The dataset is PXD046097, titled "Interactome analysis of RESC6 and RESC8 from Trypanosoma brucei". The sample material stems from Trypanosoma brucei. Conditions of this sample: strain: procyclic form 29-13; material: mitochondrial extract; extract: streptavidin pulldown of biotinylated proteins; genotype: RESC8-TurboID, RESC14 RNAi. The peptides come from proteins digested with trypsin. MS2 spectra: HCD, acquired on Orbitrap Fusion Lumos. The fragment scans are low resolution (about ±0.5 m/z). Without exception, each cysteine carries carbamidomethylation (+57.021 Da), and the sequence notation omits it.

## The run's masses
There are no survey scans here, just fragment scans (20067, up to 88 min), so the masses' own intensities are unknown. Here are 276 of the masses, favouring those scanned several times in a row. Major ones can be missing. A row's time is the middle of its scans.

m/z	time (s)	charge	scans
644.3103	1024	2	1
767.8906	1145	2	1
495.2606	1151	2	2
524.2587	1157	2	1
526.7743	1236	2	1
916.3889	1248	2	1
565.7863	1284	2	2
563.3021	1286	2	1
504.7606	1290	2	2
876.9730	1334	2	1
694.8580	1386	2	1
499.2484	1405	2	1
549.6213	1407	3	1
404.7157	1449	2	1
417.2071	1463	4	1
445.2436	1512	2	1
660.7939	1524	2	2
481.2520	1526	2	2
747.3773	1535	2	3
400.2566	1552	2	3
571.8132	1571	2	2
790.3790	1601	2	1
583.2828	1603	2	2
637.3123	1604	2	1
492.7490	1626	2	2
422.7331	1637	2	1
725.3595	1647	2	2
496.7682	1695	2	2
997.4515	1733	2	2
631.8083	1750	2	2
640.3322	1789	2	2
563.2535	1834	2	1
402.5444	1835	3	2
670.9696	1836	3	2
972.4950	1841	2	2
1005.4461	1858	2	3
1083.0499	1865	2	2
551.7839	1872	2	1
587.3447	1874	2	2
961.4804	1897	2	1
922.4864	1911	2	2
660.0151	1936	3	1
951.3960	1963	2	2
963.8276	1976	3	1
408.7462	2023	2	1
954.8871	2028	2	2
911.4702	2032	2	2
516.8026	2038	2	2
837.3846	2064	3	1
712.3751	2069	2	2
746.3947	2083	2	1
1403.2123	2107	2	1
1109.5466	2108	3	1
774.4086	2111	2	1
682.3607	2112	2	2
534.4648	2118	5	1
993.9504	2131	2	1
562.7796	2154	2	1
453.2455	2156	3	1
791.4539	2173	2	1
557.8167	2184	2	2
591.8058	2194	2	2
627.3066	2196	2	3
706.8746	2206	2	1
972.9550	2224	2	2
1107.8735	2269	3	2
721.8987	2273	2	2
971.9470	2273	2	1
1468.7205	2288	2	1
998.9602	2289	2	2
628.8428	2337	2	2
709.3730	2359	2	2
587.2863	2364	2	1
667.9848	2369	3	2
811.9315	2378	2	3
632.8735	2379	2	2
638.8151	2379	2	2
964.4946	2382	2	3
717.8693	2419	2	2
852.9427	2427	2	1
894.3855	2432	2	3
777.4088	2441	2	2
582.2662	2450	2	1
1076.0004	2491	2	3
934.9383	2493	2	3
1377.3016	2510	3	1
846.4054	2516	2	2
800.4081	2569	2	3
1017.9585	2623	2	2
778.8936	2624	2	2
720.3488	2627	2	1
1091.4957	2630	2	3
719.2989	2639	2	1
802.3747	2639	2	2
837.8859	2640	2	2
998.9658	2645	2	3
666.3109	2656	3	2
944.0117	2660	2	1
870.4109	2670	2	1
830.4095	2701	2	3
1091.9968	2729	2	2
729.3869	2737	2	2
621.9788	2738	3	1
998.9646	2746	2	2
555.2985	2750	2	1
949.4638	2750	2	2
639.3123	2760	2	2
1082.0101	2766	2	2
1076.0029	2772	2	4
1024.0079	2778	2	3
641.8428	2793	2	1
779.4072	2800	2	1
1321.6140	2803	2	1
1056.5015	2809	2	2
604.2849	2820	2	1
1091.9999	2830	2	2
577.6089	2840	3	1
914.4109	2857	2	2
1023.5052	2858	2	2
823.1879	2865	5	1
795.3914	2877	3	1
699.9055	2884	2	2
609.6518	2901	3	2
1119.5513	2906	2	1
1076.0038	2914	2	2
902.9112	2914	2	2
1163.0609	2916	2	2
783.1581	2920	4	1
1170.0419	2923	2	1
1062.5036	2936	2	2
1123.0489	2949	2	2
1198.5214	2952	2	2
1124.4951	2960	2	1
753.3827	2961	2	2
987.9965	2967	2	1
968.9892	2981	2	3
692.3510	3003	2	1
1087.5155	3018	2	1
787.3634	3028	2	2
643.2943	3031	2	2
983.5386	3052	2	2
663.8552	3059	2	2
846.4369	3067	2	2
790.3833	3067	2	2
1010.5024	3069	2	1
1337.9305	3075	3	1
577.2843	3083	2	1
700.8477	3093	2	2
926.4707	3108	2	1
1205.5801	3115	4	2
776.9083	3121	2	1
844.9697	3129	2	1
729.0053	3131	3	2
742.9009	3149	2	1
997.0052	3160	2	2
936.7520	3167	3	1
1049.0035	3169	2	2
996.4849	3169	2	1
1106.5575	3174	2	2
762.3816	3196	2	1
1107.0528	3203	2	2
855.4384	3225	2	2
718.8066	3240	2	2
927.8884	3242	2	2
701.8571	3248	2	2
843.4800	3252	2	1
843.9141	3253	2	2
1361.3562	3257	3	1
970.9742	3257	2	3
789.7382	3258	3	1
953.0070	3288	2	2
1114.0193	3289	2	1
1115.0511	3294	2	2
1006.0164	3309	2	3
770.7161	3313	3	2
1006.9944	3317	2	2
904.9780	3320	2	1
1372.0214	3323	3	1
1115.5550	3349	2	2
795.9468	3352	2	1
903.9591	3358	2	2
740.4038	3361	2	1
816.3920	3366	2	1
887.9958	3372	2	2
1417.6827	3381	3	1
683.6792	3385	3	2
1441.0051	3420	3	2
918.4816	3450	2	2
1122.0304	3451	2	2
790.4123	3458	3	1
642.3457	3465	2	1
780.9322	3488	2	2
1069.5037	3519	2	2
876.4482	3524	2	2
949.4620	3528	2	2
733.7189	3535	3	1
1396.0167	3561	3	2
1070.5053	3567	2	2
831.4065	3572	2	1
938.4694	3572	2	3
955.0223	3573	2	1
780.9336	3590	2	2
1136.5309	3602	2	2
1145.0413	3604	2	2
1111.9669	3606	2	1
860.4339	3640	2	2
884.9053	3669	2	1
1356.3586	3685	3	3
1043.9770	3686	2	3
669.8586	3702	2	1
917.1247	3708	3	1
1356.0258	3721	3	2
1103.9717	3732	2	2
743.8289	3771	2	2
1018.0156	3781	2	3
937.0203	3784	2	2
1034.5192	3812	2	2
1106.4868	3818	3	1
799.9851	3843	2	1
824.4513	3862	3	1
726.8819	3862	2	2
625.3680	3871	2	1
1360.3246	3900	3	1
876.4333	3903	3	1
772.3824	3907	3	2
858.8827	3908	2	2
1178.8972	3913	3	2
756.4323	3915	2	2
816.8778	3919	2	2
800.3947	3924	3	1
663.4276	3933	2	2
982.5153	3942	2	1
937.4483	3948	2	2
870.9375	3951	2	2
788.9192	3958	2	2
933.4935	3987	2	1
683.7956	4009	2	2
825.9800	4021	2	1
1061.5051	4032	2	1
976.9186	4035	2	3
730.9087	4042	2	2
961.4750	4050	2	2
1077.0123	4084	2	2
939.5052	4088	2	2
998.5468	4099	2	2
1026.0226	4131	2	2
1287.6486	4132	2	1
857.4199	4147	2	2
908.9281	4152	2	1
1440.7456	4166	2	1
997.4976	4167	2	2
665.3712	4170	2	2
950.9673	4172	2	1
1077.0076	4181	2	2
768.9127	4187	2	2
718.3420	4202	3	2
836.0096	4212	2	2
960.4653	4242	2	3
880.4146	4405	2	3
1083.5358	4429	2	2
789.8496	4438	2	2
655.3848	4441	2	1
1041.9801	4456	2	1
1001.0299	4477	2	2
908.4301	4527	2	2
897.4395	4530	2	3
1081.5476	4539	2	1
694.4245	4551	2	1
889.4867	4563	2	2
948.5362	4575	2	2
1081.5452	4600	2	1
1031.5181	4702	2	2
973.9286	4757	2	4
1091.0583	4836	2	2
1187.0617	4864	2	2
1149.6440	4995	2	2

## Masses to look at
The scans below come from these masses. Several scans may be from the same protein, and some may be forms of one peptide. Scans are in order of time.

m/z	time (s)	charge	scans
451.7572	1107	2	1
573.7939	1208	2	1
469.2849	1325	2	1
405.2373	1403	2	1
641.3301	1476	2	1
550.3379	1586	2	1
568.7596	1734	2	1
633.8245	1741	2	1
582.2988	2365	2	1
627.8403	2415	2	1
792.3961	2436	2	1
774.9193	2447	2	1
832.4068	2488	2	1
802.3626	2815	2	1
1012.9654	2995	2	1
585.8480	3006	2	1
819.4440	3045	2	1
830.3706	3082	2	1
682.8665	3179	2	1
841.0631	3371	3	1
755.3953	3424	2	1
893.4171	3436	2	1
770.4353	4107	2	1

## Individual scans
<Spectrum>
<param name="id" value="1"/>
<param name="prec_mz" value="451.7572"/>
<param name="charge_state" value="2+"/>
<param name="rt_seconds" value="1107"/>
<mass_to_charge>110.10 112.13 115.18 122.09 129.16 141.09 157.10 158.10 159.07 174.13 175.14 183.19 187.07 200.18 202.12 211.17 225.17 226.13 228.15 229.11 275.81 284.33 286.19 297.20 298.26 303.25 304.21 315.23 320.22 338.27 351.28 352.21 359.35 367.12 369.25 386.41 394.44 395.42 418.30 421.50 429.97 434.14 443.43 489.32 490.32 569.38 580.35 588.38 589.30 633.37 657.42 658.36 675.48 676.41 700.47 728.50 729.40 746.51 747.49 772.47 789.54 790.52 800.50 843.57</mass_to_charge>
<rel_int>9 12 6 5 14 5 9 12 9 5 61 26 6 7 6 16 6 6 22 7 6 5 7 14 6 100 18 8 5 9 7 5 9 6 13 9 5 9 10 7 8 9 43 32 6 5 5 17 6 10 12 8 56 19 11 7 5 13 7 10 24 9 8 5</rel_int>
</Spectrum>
Interpretation: LNSVADKR, secure, 99%
Fragment ions: 157.10 [y1-H2O]; 158.10 [y1-NH3]; 175.14 [y1]; 200.18 [a2]; 211.17 [b2-NH3]; 228.15 [b2]; 297.20 [b3-H2O]; 303.25 [y2]; 315.23 [b3]; 338.27 [y6++]; 395.42 [y7++]; 418.30 [y3]; 489.32 [y4]; 490.32 [y4 isotope]; 588.38 [y5]; 589.30 [y5 isotope]; 657.42 [y6-H2O]; 675.48 [y6]; 676.41 [y6 isotope]; 700.47 [a7]; 728.50 [b7]; 772.47 [y7-NH3]; 789.54 [y7]; 790.52 [y7 isotope]

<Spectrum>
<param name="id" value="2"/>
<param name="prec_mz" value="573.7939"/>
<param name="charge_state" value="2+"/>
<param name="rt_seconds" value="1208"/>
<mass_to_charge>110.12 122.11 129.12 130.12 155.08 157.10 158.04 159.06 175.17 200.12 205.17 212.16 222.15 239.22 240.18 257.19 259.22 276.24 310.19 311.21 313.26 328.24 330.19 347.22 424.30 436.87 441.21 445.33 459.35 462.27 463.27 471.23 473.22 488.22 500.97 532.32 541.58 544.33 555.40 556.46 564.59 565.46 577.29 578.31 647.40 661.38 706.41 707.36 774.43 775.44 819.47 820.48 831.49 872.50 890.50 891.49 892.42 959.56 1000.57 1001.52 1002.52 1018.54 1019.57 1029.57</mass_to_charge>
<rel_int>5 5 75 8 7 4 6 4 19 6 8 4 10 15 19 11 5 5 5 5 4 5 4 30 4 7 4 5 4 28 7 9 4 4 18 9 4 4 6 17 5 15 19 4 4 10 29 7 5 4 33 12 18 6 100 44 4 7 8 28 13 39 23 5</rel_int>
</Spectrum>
Interpretation: KQALEDDATR, secure, 99%
Fragment ions: 157.10 [y1-H2O]; 158.04 [y1-NH3]; 175.17 [y1]; 239.22 [b2-H2O]; 240.18 [b2-NH3]; 257.19 [b2]; 259.22 [y2-NH3]; 276.24 [y2]; 310.19 [b3-H2O]; 311.21 [b3-NH3]; 328.24 [b3]; 330.19 [y3-NH3]; 347.22 [y3]; 424.30 [b4-NH3]; 441.21 [b4]; 445.33 [y4-NH3]; 462.27 [y4]; 463.27 [y4 isotope]; 500.97 [y9-H2O++]; 577.29 [y5]; 578.31 [y5 isotope]; 706.41 [y6]; 707.36 [y6 isotope]; 819.47 [y7]; 820.48 [y7 isotope]; 872.50 [y8-H2O]; 890.50 [y8]; 891.49 [y8 isotope]; 1000.57 [y9-H2O]; 1001.52 [y9-NH3]; 1002.52 [y9-NH3 isotope]; 1018.54 [y9]; 1019.57 [y9 isotope]

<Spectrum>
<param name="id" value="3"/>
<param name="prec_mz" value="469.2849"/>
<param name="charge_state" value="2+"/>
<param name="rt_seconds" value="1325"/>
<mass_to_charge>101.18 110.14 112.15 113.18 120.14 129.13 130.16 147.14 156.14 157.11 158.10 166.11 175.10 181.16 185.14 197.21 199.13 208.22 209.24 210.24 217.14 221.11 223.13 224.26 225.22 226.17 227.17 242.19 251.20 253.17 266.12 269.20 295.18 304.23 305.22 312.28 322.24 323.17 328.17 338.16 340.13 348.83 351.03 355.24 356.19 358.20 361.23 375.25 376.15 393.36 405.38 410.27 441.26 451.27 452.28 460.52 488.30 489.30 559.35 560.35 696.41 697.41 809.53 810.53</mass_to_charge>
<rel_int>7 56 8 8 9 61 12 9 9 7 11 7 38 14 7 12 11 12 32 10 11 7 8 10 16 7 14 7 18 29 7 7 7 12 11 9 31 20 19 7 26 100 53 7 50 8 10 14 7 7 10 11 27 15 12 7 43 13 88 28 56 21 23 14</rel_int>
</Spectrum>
Interpretation: KLHALAER, secure, 98%
Fragment ions: 101.18 [a1]; 110.14 [imm(H)]; 158.10 [y1-NH3]; 175.10 [y1]; 224.26 [b2-H2O]; 225.22 [b2-NH3]; 242.19 [b2]; 304.23 [y2]; 348.83 [y6++]; 358.20 [y3-NH3]; 361.23 [b3-H2O]; 375.25 [y3]; 405.38 [y7++]; 460.52 [precursor-H2O++]; 488.30 [y4]; 489.30 [y4 isotope]; 559.35 [y5]; 560.35 [y5 isotope]; 696.41 [y6]; 697.41 [y6 isotope]; 809.53 [y7]; 810.53 [y7 isotope]

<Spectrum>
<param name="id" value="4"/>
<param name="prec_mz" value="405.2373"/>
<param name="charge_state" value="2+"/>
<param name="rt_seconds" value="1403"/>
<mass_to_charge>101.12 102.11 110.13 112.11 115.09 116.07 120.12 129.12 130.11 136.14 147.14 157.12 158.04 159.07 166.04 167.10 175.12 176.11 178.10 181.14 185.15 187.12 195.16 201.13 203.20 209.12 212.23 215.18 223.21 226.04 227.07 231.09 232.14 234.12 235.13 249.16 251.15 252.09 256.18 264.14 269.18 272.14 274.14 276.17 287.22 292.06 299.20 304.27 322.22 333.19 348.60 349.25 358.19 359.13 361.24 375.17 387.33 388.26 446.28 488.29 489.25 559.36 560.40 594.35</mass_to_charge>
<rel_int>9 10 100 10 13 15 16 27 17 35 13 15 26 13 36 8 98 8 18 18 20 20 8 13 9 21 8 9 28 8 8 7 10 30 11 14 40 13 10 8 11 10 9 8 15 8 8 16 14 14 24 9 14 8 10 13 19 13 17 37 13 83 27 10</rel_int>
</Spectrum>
Against scan 3, the neutral mass is about 128.10 Da lighter. Shared peaks include that scan's y1, y3, y4 and y5.
Interpretation: LHALAER, secure, 99%
Fragment ions: 110.13 [imm(H)]; 157.12 [y1-H2O]; 175.12 [y1]; 223.21 [a2]; 251.15 [b2]; 304.27 [b3-H2O or y2]; 322.22 [b3]; 358.19 [y3-NH3]; 375.17 [y3]; 488.29 [y4]; 489.25 [y4 isotope]; 559.36 [y5]; 560.40 [y5 isotope]

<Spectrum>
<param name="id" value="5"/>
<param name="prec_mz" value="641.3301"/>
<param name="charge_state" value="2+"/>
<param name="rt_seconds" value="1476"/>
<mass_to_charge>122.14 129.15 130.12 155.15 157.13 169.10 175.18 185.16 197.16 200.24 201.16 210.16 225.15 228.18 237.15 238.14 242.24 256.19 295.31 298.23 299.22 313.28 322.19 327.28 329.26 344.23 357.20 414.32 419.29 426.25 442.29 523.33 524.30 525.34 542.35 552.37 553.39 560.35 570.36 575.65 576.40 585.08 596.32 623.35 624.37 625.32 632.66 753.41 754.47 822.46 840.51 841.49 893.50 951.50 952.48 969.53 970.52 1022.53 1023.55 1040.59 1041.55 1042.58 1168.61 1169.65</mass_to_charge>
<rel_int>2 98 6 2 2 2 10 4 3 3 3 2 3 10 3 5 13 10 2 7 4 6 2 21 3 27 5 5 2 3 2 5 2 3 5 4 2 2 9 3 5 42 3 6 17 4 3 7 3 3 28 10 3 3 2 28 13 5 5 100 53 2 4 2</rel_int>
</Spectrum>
Interpretation: IKAESETSNFR, secure, 99%
Fragment ions: 157.13 [y1-H2O]; 175.18 [y1]; 225.15 [b2-NH3]; 242.24 [b2]; 256.19 [b5-H2O++]; 295.31 [b3-H2O]; 313.28 [b3]; 322.19 [y2]; 414.32 [a4]; 419.29 [y3-NH3]; 442.29 [b4]; 523.33 [y4]; 524.30 [y4 isotope]; 585.08 [y10++]; 624.37 [y5]; 625.32 [y5 isotope]; 753.41 [y6]; 754.47 [y6 isotope]; 822.46 [y7-H2O]; 840.51 [y7]; 841.49 [y7 isotope]; 951.50 [y8-H2O]; 969.53 [y8]; 970.52 [y8 isotope]; 1022.53 [y9-H2O]; 1040.59 [y9]; 1041.55 [y9 isotope]; 1168.61 [y10]; 1169.65 [y10 isotope]

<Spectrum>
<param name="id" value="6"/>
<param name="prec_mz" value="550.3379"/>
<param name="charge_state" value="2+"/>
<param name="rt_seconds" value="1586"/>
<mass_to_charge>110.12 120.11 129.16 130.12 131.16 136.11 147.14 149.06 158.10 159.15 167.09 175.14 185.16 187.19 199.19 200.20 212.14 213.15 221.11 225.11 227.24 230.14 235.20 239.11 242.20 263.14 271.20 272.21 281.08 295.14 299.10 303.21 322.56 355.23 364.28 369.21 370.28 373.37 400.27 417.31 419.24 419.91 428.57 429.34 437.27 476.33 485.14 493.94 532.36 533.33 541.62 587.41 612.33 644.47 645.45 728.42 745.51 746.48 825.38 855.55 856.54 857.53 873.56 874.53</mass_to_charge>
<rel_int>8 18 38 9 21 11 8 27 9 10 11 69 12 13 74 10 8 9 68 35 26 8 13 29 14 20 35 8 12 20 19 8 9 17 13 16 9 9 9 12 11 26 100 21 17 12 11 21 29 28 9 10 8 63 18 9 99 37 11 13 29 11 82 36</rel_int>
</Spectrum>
Interpretation: LLQTGGLNKR, secure, 99%
Fragment ions: 158.10 [y1-NH3]; 175.14 [y1]; 199.19 [a2]; 227.24 [b2]; 303.21 [y2]; 355.23 [b3]; 373.37 [y7++]; 400.27 [y3-NH3]; 417.31 [y3]; 437.27 [y8++]; 493.94 [y9++]; 541.62 [precursor-H2O++]; 587.41 [y5]; 644.47 [y6]; 645.45 [y6 isotope]; 728.42 [y7-NH3]; 745.51 [y7]; 746.48 [y7 isotope]; 855.55 [y8-H2O]; 856.54 [y8-NH3]; 857.53 [y8-NH3 isotope]; 873.56 [y8]; 874.53 [y8 isotope]

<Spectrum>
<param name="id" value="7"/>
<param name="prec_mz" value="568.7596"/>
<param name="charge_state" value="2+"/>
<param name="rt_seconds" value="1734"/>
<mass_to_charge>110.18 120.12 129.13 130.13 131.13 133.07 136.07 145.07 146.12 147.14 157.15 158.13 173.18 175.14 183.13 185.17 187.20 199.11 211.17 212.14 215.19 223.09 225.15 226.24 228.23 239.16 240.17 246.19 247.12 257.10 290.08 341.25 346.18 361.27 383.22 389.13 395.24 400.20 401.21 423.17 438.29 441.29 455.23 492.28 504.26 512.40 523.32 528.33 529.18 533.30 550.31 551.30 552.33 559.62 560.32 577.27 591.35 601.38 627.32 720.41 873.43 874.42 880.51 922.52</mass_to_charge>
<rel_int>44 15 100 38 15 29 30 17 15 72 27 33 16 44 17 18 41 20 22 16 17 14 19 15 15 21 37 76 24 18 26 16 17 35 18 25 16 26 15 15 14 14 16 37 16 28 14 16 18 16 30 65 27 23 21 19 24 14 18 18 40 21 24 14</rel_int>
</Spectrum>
Interpretation: QQCEVMDVK, secure, 99%
Fragment ions: 129.13 [y1-H2O]; 147.14 [y1]; 228.23 [y2-H2O]; 239.16 [b2-H2O]; 240.17 [b2-NH3]; 246.19 [y2]; 257.10 [b2]; 361.27 [y3]; 389.13 [a3]; 400.20 [b3-NH3]; 492.28 [y4]; 529.18 [b4-NH3]; 591.35 [y5]; 627.32 [b5-H2O]; 720.41 [y6]; 880.51 [y7]

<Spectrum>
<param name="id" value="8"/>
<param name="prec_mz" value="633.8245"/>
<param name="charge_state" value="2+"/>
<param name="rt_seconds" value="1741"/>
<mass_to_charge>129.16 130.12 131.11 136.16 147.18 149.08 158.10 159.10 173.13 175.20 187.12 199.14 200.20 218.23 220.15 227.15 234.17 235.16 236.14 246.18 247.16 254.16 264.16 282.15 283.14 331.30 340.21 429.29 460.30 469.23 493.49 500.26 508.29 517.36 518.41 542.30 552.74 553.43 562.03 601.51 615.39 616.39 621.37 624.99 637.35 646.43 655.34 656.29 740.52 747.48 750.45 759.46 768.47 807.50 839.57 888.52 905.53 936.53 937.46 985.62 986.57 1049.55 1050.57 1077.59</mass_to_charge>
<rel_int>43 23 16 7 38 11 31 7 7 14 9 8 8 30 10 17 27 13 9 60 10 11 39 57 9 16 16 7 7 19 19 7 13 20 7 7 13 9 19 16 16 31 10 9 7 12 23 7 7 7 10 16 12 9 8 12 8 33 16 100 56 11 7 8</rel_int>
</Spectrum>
Interpretation: GSHPEIEGELAK, secure, 99%
Fragment ions: 129.16 [y1-H2O]; 147.18 [y1]; 200.20 [y2-H2O]; 218.23 [y2]; 254.16 [a3]; 264.16 [b3-H2O]; 282.15 [b3]; 331.30 [y3]; 460.30 [y4]; 493.49 [y9++]; 500.26 [y5-NH3]; 508.29 [b5]; 517.36 [y5]; 518.41 [y5 isotope]; 562.03 [y10++]; 621.37 [b6]; 624.99 [precursor-H2O++]; 646.43 [y6]; 750.45 [b7]; 759.46 [y7]; 807.50 [b8]; 888.52 [y8]; 936.53 [b9]; 937.46 [b9 isotope]; 985.62 [y9]; 986.57 [y9 isotope]; 1049.55 [b10]; 1050.57 [b10 isotope]

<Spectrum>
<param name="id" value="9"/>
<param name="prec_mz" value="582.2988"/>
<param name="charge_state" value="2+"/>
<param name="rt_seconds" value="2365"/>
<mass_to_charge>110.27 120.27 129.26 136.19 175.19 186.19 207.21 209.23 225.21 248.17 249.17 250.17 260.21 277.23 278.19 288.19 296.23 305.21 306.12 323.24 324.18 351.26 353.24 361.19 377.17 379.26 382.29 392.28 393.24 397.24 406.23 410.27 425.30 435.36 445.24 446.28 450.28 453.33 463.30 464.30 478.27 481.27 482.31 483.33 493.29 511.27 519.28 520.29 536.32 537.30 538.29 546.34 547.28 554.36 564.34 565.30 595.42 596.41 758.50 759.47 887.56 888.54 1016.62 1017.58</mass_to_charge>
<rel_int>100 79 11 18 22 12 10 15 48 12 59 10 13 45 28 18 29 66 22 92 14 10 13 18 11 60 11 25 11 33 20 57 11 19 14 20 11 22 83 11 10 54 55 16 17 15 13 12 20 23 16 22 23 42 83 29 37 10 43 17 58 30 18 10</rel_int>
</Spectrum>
Interpretation: FEEYLGHLR, secure, 99%
Fragment ions: 110.27 [imm(H)]; 136.19 [imm(Y)]; 175.19 [y1]; 249.17 [a2]; 277.23 [b2]; 288.19 [y2]; 406.23 [b3]; 425.30 [y3]; 482.31 [y4]; 483.33 [y4 isotope]; 595.42 [y5]; 596.41 [y5 isotope]; 758.50 [y6]; 759.47 [y6 isotope]; 887.56 [y7]; 888.54 [y7 isotope]; 1016.62 [y8]; 1017.58 [y8 isotope]

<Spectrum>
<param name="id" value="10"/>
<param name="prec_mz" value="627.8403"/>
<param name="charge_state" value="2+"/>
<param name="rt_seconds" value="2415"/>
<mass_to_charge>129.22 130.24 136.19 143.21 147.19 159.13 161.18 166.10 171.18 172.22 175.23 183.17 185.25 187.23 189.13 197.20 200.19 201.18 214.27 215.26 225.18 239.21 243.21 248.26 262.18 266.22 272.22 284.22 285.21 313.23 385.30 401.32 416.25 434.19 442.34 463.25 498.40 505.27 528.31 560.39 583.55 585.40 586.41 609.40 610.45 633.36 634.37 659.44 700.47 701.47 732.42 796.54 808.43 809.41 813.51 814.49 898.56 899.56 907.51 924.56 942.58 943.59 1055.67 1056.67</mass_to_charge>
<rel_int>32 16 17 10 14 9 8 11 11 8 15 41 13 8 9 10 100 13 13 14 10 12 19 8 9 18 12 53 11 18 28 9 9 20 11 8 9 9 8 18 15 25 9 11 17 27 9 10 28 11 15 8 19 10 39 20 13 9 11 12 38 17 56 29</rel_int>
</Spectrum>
Interpretation: AQLELDSLTHK, secure, 99%
Fragment ions: 129.22 [y1-H2O]; 147.19 [y1]; 183.17 [b2-NH3]; 200.19 [b2]; 266.22 [y2-H2O]; 284.22 [y2]; 313.23 [b3]; 385.30 [y3]; 442.34 [b4]; 498.40 [y4]; 585.40 [y5]; 586.41 [y5 isotope]; 700.47 [y6]; 701.47 [y6 isotope]; 796.54 [y7-NH3]; 813.51 [y7]; 814.49 [y7 isotope]; 924.56 [y8-H2O]; 942.58 [y8]; 943.59 [y8 isotope]; 1055.67 [y9]; 1056.67 [y9 isotope]

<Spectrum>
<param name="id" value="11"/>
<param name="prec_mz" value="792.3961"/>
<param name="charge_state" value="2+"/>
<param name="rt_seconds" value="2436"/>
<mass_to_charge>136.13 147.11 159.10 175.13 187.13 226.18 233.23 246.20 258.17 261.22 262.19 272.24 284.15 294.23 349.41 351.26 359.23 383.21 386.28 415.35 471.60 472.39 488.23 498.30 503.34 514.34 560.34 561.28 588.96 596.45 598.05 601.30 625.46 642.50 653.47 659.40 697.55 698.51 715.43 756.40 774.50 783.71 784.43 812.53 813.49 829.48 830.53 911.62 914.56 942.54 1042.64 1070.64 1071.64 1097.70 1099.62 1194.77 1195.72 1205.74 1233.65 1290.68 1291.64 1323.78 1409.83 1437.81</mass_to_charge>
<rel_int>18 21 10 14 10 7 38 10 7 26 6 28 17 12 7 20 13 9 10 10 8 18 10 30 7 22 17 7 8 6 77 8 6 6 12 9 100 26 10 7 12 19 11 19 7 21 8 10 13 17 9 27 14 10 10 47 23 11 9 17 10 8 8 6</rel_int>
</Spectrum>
Interpretation: RSDEINNLQYGFK, secure, 99%
Fragment ions: 136.13 [imm(Y)]; 147.11 [y1]; 226.18 [b2-H2O]; 294.23 [y2]; 351.26 [y3]; 359.23 [b3]; 415.35 [b7++]; 488.23 [b4]; 514.34 [y4]; 601.30 [b5]; 625.46 [y5-NH3]; 642.50 [y5]; 715.43 [b6]; 783.71 [precursor-H2O++]; 829.48 [b7]; 830.53 [b7 isotope]; 914.56 [a8]; 942.54 [b8]; 1070.64 [b9]; 1071.64 [b9 isotope]; 1233.65 [b10]; 1290.68 [b11]; 1291.64 [b11 isotope]; 1323.78 [y11-NH3]; 1437.81 [b12]

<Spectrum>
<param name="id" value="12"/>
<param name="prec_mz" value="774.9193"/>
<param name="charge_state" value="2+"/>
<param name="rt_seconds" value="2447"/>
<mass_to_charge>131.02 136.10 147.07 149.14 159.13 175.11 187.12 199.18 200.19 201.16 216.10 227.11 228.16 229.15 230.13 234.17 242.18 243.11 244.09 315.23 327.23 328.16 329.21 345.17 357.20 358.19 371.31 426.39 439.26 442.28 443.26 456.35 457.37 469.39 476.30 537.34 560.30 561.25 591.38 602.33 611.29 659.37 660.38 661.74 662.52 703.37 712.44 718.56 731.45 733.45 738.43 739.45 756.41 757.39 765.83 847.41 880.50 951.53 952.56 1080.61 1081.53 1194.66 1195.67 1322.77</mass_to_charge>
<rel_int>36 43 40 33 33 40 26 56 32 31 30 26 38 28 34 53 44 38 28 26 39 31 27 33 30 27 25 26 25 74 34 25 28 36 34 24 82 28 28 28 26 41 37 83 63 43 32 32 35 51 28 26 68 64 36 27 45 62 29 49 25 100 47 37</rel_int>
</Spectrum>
Interpretation: ILKNEAFAADLESK, secure, 99%
Fragment ions: 147.07 [y1]; 199.18 [a2]; 227.11 [b2]; 234.17 [y2]; 327.23 [a3]; 469.39 [b4]; 476.30 [y4]; 537.34 [b10++]; 591.38 [y5]; 718.56 [y13++]; 733.45 [y7]; 765.83 [precursor-H2O++]; 880.50 [y8]; 951.53 [y9]; 952.56 [y9 isotope]; 1080.61 [y10]; 1081.53 [y10 isotope]; 1194.66 [y11]; 1195.67 [y11 isotope]; 1322.77 [y12]

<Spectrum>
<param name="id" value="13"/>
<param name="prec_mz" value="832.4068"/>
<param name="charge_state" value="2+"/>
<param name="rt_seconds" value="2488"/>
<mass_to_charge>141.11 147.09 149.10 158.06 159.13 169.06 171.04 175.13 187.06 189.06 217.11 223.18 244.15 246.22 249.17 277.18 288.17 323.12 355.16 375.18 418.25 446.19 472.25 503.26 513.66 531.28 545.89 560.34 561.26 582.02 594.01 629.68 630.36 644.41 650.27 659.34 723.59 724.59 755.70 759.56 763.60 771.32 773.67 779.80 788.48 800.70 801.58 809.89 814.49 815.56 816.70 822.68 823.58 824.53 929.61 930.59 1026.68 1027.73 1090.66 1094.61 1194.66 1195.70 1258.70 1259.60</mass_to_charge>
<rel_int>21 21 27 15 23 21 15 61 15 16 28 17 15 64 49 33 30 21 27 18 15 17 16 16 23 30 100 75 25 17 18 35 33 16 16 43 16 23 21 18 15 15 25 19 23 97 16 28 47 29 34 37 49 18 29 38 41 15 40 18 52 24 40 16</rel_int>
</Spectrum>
Interpretation: IYEPAPSM(ox)EVLQDR, secure, 99%
Fragment ions: 158.06 [y1-NH3]; 175.13 [y1]; 249.17 [a2]; 277.18 [b2]; 418.25 [y3]; 503.26 [b4]; 531.28 [y4]; 545.89 [y9++]; 629.68 [y11++]; 630.36 [y5]; 759.56 [y6]; 823.58 [precursor-H2O++]; 1090.66 [y9]; 1258.70 [y11]; 1259.60 [y11 isotope]

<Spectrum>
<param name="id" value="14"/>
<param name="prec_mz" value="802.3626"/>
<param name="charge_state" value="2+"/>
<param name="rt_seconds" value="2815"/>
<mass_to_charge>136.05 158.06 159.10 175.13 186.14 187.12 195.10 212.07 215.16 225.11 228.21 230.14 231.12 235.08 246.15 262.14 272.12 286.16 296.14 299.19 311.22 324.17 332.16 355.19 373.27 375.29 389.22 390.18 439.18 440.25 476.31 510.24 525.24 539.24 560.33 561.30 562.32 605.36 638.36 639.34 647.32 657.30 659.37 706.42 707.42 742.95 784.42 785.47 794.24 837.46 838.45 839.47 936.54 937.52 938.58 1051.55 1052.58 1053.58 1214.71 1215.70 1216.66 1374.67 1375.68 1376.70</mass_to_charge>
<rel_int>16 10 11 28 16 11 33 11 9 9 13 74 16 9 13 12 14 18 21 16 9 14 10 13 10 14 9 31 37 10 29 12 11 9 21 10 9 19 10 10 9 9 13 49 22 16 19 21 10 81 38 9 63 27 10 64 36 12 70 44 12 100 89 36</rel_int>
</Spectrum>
Interpretation: TQCYDVMTETLSR, secure, 99%
Fragment ions: 136.05 [imm(Y)]; 158.06 [y1-NH3]; 175.13 [y1]; 212.07 [b2-H2O]; 230.14 [b2]; 262.14 [y2]; 373.27 [b3-NH3]; 375.29 [y3]; 390.18 [b3]; 476.31 [y4]; 525.24 [a4]; 605.36 [y5]; 706.42 [y6]; 707.42 [y6 isotope]; 837.46 [y7]; 838.45 [y7 isotope]; 936.54 [y8]; 937.52 [y8 isotope]; 1051.55 [y9]; 1052.58 [y9 isotope]; 1214.71 [y10]; 1215.70 [y10 isotope]; 1374.67 [y11]; 1375.68 [y11 isotope]

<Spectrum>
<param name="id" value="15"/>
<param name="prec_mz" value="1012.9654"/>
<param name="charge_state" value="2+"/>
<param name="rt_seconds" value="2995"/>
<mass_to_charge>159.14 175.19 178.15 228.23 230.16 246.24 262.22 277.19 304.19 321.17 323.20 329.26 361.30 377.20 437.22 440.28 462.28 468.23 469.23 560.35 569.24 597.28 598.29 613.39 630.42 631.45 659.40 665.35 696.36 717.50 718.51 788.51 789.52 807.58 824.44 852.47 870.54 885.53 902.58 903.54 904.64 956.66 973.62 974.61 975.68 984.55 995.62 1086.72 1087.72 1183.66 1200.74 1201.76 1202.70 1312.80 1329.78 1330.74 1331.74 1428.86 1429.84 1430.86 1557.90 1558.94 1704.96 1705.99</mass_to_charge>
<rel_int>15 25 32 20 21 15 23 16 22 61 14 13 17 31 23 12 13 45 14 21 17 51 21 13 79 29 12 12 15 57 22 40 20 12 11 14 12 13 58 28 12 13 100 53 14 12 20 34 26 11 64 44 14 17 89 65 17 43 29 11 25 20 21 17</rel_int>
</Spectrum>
Interpretation: CCFEVENLANASPATVSR, secure, 99%
Fragment ions: 175.19 [y1]; 262.22 [y2]; 304.19 [b2-NH3]; 321.17 [b2]; 361.30 [y3]; 440.28 [a3]; 462.28 [y4]; 468.23 [b3]; 469.23 [b3 isotope]; 569.24 [a4]; 597.28 [b4]; 598.29 [b4 isotope]; 613.39 [y6-NH3]; 630.42 [y6]; 631.45 [y6 isotope]; 665.35 [y13++]; 696.36 [b5]; 717.50 [y7]; 718.51 [y7 isotope]; 788.51 [y8]; 789.52 [y8 isotope]; 885.53 [y9-NH3]; 902.58 [y9]; 903.54 [y9 isotope]; 956.66 [y10-NH3]; 973.62 [y10]; 974.61 [y10 isotope]; 1086.72 [y11]; 1087.72 [y11 isotope]; 1183.66 [y12-NH3]; 1200.74 [y12]; 1201.76 [y12 isotope]; 1312.80 [y13-NH3]; 1329.78 [y13]; 1330.74 [y13 isotope]; 1428.86 [y14]; 1429.84 [y14 isotope]; 1557.90 [y15]; 1558.94 [y15 isotope]; 1704.96 [y16]; 1705.99 [y16 isotope]

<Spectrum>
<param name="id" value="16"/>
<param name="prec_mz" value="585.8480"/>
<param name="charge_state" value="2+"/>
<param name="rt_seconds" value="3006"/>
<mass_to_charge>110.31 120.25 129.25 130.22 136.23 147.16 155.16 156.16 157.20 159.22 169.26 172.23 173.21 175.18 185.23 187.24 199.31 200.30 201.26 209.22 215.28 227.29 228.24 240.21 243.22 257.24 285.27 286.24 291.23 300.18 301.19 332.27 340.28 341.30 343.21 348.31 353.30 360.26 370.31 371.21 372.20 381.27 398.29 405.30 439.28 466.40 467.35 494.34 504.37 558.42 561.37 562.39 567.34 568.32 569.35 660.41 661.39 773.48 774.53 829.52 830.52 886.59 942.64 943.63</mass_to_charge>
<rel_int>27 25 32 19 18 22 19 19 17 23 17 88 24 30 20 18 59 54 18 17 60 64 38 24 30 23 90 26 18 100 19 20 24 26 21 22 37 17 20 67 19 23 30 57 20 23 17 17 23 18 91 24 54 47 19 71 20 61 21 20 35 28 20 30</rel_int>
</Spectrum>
Interpretation: GNLLLVGVGGSGK, secure, 99%
Fragment ions: 129.25 [y1-H2O]; 147.16 [y1]; 155.16 [b2-NH3]; 172.23 [b2]; 257.24 [a3]; 285.27 [b3]; 291.23 [y3]; 348.31 [y4]; 370.31 [a4]; 381.27 [b4-NH3]; 398.29 [b4]; 405.30 [y5]; 494.34 [b5-NH3]; 504.37 [y6]; 561.37 [y7]; 562.39 [y7 isotope]; 660.41 [y8]; 661.39 [y8 isotope]; 773.48 [y9]; 774.53 [y9 isotope]; 886.59 [y10]

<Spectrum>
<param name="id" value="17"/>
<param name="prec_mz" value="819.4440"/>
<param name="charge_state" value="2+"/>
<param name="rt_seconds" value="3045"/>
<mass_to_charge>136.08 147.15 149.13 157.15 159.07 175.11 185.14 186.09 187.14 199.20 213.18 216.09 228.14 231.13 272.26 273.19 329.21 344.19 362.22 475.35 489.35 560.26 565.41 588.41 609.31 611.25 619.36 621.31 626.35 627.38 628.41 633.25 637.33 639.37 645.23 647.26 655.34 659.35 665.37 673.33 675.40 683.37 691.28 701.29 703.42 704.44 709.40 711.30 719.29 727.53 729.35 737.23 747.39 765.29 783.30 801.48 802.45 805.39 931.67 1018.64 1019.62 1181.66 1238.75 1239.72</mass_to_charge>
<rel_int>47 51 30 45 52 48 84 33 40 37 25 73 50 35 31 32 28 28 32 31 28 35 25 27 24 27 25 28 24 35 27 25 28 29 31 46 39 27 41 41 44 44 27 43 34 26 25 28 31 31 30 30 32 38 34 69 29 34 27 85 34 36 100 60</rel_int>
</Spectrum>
Interpretation: LASQGYSLDDLLSKK, secure, 99%
Fragment ions: 136.08 [imm(Y)]; 147.15 [y1]; 157.15 [a2]; 185.14 [b2]; 272.26 [b3]; 344.19 [y3-H2O]; 362.22 [y3]; 475.35 [y4]; 588.41 [y5]; 703.42 [y6]; 727.53 [y13++]; 931.67 [y8]; 1018.64 [y9]; 1019.62 [y9 isotope]; 1181.66 [y10]; 1238.75 [y11]; 1239.72 [y11 isotope]

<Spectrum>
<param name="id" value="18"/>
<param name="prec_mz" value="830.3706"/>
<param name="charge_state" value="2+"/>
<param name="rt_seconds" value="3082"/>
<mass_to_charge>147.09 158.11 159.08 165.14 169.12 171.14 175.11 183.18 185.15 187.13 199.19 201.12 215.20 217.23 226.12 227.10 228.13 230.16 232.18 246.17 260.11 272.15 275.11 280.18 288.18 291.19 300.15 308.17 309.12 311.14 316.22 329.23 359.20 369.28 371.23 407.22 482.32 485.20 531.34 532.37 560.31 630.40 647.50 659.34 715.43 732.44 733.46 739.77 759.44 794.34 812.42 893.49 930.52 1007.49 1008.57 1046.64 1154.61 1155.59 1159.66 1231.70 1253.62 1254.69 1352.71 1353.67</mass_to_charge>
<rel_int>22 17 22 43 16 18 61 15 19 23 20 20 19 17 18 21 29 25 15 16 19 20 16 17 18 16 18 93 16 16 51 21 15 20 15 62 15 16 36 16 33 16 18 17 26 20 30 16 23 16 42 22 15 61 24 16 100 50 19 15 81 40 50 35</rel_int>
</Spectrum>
Interpretation: FCVVFNCSDQLDR, secure, 99%
Fragment ions: 158.11 [y1-NH3]; 175.11 [y1]; 280.18 [a2]; 308.17 [b2]; 407.22 [b3]; 531.34 [y4]; 532.37 [y4 isotope]; 715.43 [y6-H2O]; 733.46 [y6]; 893.49 [y7]; 1007.49 [y8]; 1008.57 [y8 isotope]; 1154.61 [y9]; 1155.59 [y9 isotope]; 1253.62 [y10]; 1254.69 [y10 isotope]; 1352.71 [y11]; 1353.67 [y11 isotope]

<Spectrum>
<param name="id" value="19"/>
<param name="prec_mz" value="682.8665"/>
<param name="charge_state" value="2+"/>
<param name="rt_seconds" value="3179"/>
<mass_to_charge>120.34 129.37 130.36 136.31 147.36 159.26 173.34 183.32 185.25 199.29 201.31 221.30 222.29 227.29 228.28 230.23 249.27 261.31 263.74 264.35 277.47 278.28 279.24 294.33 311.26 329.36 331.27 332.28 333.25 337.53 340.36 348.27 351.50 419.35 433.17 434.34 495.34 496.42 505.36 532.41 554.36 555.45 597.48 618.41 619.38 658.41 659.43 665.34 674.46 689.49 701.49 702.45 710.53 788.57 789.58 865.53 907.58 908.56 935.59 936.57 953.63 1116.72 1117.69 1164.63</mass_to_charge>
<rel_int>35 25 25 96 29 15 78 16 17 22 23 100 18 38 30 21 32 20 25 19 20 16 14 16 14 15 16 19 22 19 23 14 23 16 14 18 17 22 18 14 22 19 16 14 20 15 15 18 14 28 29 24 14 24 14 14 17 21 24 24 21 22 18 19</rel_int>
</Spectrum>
Interpretation: TFYNELTHLVK, secure, 99%
Fragment ions: 120.34 [imm(F)]; 136.31 [imm(Y)]; 147.36 [y1]; 221.30 [a2]; 249.27 [b2]; 496.42 [y4]; 597.48 [y5]; 710.53 [y6]; 935.59 [y8-H2O]; 953.63 [y8]; 1116.72 [y9]; 1117.69 [y9 isotope]

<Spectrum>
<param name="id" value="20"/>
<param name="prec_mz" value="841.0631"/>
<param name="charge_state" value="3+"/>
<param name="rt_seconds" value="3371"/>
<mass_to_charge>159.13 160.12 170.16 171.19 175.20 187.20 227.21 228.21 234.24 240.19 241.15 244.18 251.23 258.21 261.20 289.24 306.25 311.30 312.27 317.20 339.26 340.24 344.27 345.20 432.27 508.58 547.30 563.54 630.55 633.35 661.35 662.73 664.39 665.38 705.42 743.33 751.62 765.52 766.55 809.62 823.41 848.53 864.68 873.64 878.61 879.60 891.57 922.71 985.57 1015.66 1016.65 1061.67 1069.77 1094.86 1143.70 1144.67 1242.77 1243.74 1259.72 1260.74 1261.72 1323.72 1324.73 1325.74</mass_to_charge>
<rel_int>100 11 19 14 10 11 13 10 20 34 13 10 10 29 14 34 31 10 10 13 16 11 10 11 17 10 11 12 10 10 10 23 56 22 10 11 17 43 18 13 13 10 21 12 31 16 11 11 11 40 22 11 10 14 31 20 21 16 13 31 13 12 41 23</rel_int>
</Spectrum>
Interpretation: WFDDNVQDCVVQHLTPTQYR, secure, 99%
Fragment ions: 159.13 [imm(W)]; 175.20 [y1]; 306.25 [a2]; 508.58 [y8++]; 661.35 [b5-NH3]; 664.39 [y5]; 665.38 [y5 isotope]; 751.62 [y12++]; 765.52 [y6]; 766.55 [y6 isotope]; 878.61 [y7]; 879.60 [y7 isotope]; 922.71 [y15++]; 1015.66 [y8]; 1016.65 [y8 isotope]; 1094.86 [y18++]; 1143.70 [y9]; 1144.67 [y9 isotope]; 1242.77 [y10]; 1243.74 [y10 isotope]

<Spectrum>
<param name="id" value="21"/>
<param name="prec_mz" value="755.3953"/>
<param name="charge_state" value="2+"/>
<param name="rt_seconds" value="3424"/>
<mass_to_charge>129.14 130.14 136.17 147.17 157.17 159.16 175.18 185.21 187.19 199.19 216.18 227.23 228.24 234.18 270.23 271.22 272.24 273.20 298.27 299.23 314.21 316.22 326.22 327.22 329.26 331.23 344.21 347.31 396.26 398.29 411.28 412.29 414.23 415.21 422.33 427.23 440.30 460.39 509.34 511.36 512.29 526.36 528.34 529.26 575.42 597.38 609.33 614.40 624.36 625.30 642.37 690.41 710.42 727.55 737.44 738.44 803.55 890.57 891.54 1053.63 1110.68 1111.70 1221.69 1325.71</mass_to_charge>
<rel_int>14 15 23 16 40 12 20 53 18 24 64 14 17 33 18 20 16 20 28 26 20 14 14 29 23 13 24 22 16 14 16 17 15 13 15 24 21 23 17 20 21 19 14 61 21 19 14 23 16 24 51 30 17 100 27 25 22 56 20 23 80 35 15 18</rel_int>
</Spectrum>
Relative to scan 17, this peptide measures about 128.10 Da lighter. The peaks in common include scan 17's b2, b3 and y1. Moved by the same mass: scan 17's y3 to 234.18 (y2 here), y4 to 347.31 (y3 here), y5 to 460.39 (y4 here), y6 to 575.42 (y5 here), y8 to 803.55 (y7 here).
Interpretation: LASQGYSLDDLLSK, secure, 99%
Fragment ions: 129.14 [y1-H2O]; 130.14 [y1-NH3]; 136.17 [imm(Y)]; 147.17 [y1]; 157.17 [a2]; 185.21 [b2]; 216.18 [y2-H2O]; 234.18 [y2]; 272.24 [b3]; 329.26 [y3-H2O]; 347.31 [y3]; 440.30 [b5-NH3]; 460.39 [y4]; 575.42 [y5]; 690.41 [y6]; 803.55 [y7]; 890.57 [y8]; 891.54 [y8 isotope]; 1053.63 [y9]; 1110.68 [y10]; 1111.70 [y10 isotope]; 1221.69 [y11-NH3]; 1325.71 [y12]

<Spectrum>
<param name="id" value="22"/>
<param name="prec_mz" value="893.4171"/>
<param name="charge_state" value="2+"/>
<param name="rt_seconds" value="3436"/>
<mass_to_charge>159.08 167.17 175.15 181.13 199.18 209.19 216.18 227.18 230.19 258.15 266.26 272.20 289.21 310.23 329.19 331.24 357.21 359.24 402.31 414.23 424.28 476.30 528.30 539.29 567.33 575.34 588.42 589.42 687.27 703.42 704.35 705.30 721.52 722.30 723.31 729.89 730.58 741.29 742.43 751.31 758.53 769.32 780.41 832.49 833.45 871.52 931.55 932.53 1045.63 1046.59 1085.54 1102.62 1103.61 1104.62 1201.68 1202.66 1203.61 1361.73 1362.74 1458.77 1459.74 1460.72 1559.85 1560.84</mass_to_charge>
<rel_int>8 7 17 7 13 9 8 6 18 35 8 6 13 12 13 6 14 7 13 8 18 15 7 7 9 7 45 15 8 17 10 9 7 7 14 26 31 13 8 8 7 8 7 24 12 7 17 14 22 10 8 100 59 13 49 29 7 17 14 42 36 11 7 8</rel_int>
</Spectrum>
Interpretation: EPTPCVGNVEDWLNR, secure, 99%
Fragment ions: 159.08 [imm(W)]; 175.15 [y1]; 199.18 [a2]; 209.19 [b2-H2O]; 227.18 [b2]; 272.20 [y2-NH3]; 289.21 [y2]; 310.23 [b3-H2O]; 402.31 [y3]; 567.33 [b5-H2O]; 588.42 [y4]; 589.42 [y4 isotope]; 703.42 [y5]; 723.31 [b7-H2O]; 729.89 [y12++]; 741.29 [b7]; 742.43 [b7 isotope]; 780.41 [y13++]; 832.49 [y6]; 833.45 [y6 isotope]; 931.55 [y7]; 1045.63 [y8]; 1046.59 [y8 isotope]; 1085.54 [y9-NH3]; 1102.62 [y9]; 1103.61 [y9 isotope]; 1201.68 [y10]; 1202.66 [y10 isotope]; 1361.73 [y11]; 1362.74 [y11 isotope]; 1458.77 [y12]; 1459.74 [y12 isotope]; 1559.85 [y13]; 1560.84 [y13 isotope]

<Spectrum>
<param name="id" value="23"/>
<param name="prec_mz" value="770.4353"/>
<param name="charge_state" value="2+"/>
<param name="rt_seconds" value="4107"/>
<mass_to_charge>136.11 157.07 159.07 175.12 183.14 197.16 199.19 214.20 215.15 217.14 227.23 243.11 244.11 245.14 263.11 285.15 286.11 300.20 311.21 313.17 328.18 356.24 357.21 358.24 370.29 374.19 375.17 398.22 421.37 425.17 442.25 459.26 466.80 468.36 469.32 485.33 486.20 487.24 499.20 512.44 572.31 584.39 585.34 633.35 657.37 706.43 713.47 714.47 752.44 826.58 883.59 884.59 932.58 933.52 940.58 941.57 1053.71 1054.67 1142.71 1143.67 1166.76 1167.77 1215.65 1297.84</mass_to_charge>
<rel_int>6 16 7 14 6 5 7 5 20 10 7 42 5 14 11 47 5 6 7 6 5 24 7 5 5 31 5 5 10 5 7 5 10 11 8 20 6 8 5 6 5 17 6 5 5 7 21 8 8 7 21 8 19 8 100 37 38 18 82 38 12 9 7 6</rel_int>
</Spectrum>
Interpretation: ELMLLGGIEVPAAAR, secure, 99%
Fragment ions: 157.07 [y1-H2O]; 175.12 [y1]; 215.15 [a2]; 243.11 [b2]; 300.20 [y3-NH3]; 356.24 [b3-H2O]; 370.29 [y4-H2O]; 374.19 [b3]; 375.17 [b3 isotope]; 442.25 [y9++]; 459.26 [a4]; 468.36 [y5-NH3]; 485.33 [y5]; 486.20 [y5 isotope]; 487.24 [b4]; 572.31 [a5]; 584.39 [y6]; 585.34 [y6 isotope]; 657.37 [b6]; 713.47 [y7]; 714.47 [b7]; 826.58 [y8]; 883.59 [y9]; 884.59 [y9 isotope]; 940.58 [y10]; 941.57 [y10 isotope]; 1053.71 [y11]; 1054.67 [y11 isotope]; 1166.76 [y12]; 1167.77 [y12 isotope]; 1297.84 [y13]

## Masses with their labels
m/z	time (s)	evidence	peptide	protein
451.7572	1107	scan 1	LNSVADKR	Tb03.27F10.490
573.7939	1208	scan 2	KQALEDDATR	Tb03.27F10.490
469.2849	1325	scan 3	KLHALAER	Tb03.27F10.490
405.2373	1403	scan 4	LHALAER	Tb03.27F10.490
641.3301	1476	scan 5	IKAESETSNFR	Tb03.27F10.490
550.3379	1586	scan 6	LLQTGGLNKR	Tb03.27F10.490
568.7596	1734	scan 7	QQCEVMDVK	Tb03.27F10.490
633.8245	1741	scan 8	GSHPEIEGELAK	Tb03.27F10.490
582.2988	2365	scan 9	FEEYLGHLR	Tb03.27F10.490
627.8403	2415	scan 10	AQLELDSLTHK	Tb03.27F10.490
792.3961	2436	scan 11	RSDEINNLQYGFK	Tb03.27F10.490
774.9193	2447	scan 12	ILKNEAFAADLESK	Tb03.27F10.490
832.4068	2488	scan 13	IYEPAPSM(ox)EVLQDR	Tb03.27F10.490
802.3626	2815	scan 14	TQCYDVMTETLSR	Tb03.27F10.490
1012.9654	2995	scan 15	CCFEVENLANASPATVSR	Tb03.27F10.490
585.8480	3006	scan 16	GNLLLVGVGGSGK	Tb03.27F10.490
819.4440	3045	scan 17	LASQGYSLDDLLSKK	Tb03.27F10.490
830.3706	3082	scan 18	FCVVFNCSDQLDR	Tb03.27F10.490
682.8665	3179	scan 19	TFYNELTHLVK	Tb03.27F10.490
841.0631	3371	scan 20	WFDDNVQDCVVQHLTPTQYR	Tb03.27F10.490
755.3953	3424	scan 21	LASQGYSLDDLLSK	Tb03.27F10.490
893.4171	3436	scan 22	EPTPCVGNVEDWLNR	Tb03.27F10.490
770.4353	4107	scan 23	ELMLLGGIEVPAAAR	Tb03.27F10.490

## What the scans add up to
- Scans 1, 2, 3, 4, 5, 6, 7, 8, 9, 10, 11, 12, 13, 14, 15, 16, 17, 18, 19, 20, 21, 22 and 23: 23 peptides of Dynein heavy chain, putative (Tb03.27F10.490, Q57WX6). These scans cover residues 200-209, 486-494, 554-567, 701-715, 726-736, 849-857, 1111-1121, 1197-1217, 1673-1687, 1905-1917, 2024-2038, 2122-2133, 2174-2186, 2279-2296, 2532-2542, 2776-2803, 2838-2851, 2892-2904 and 3420-3429 of its 4639 residues.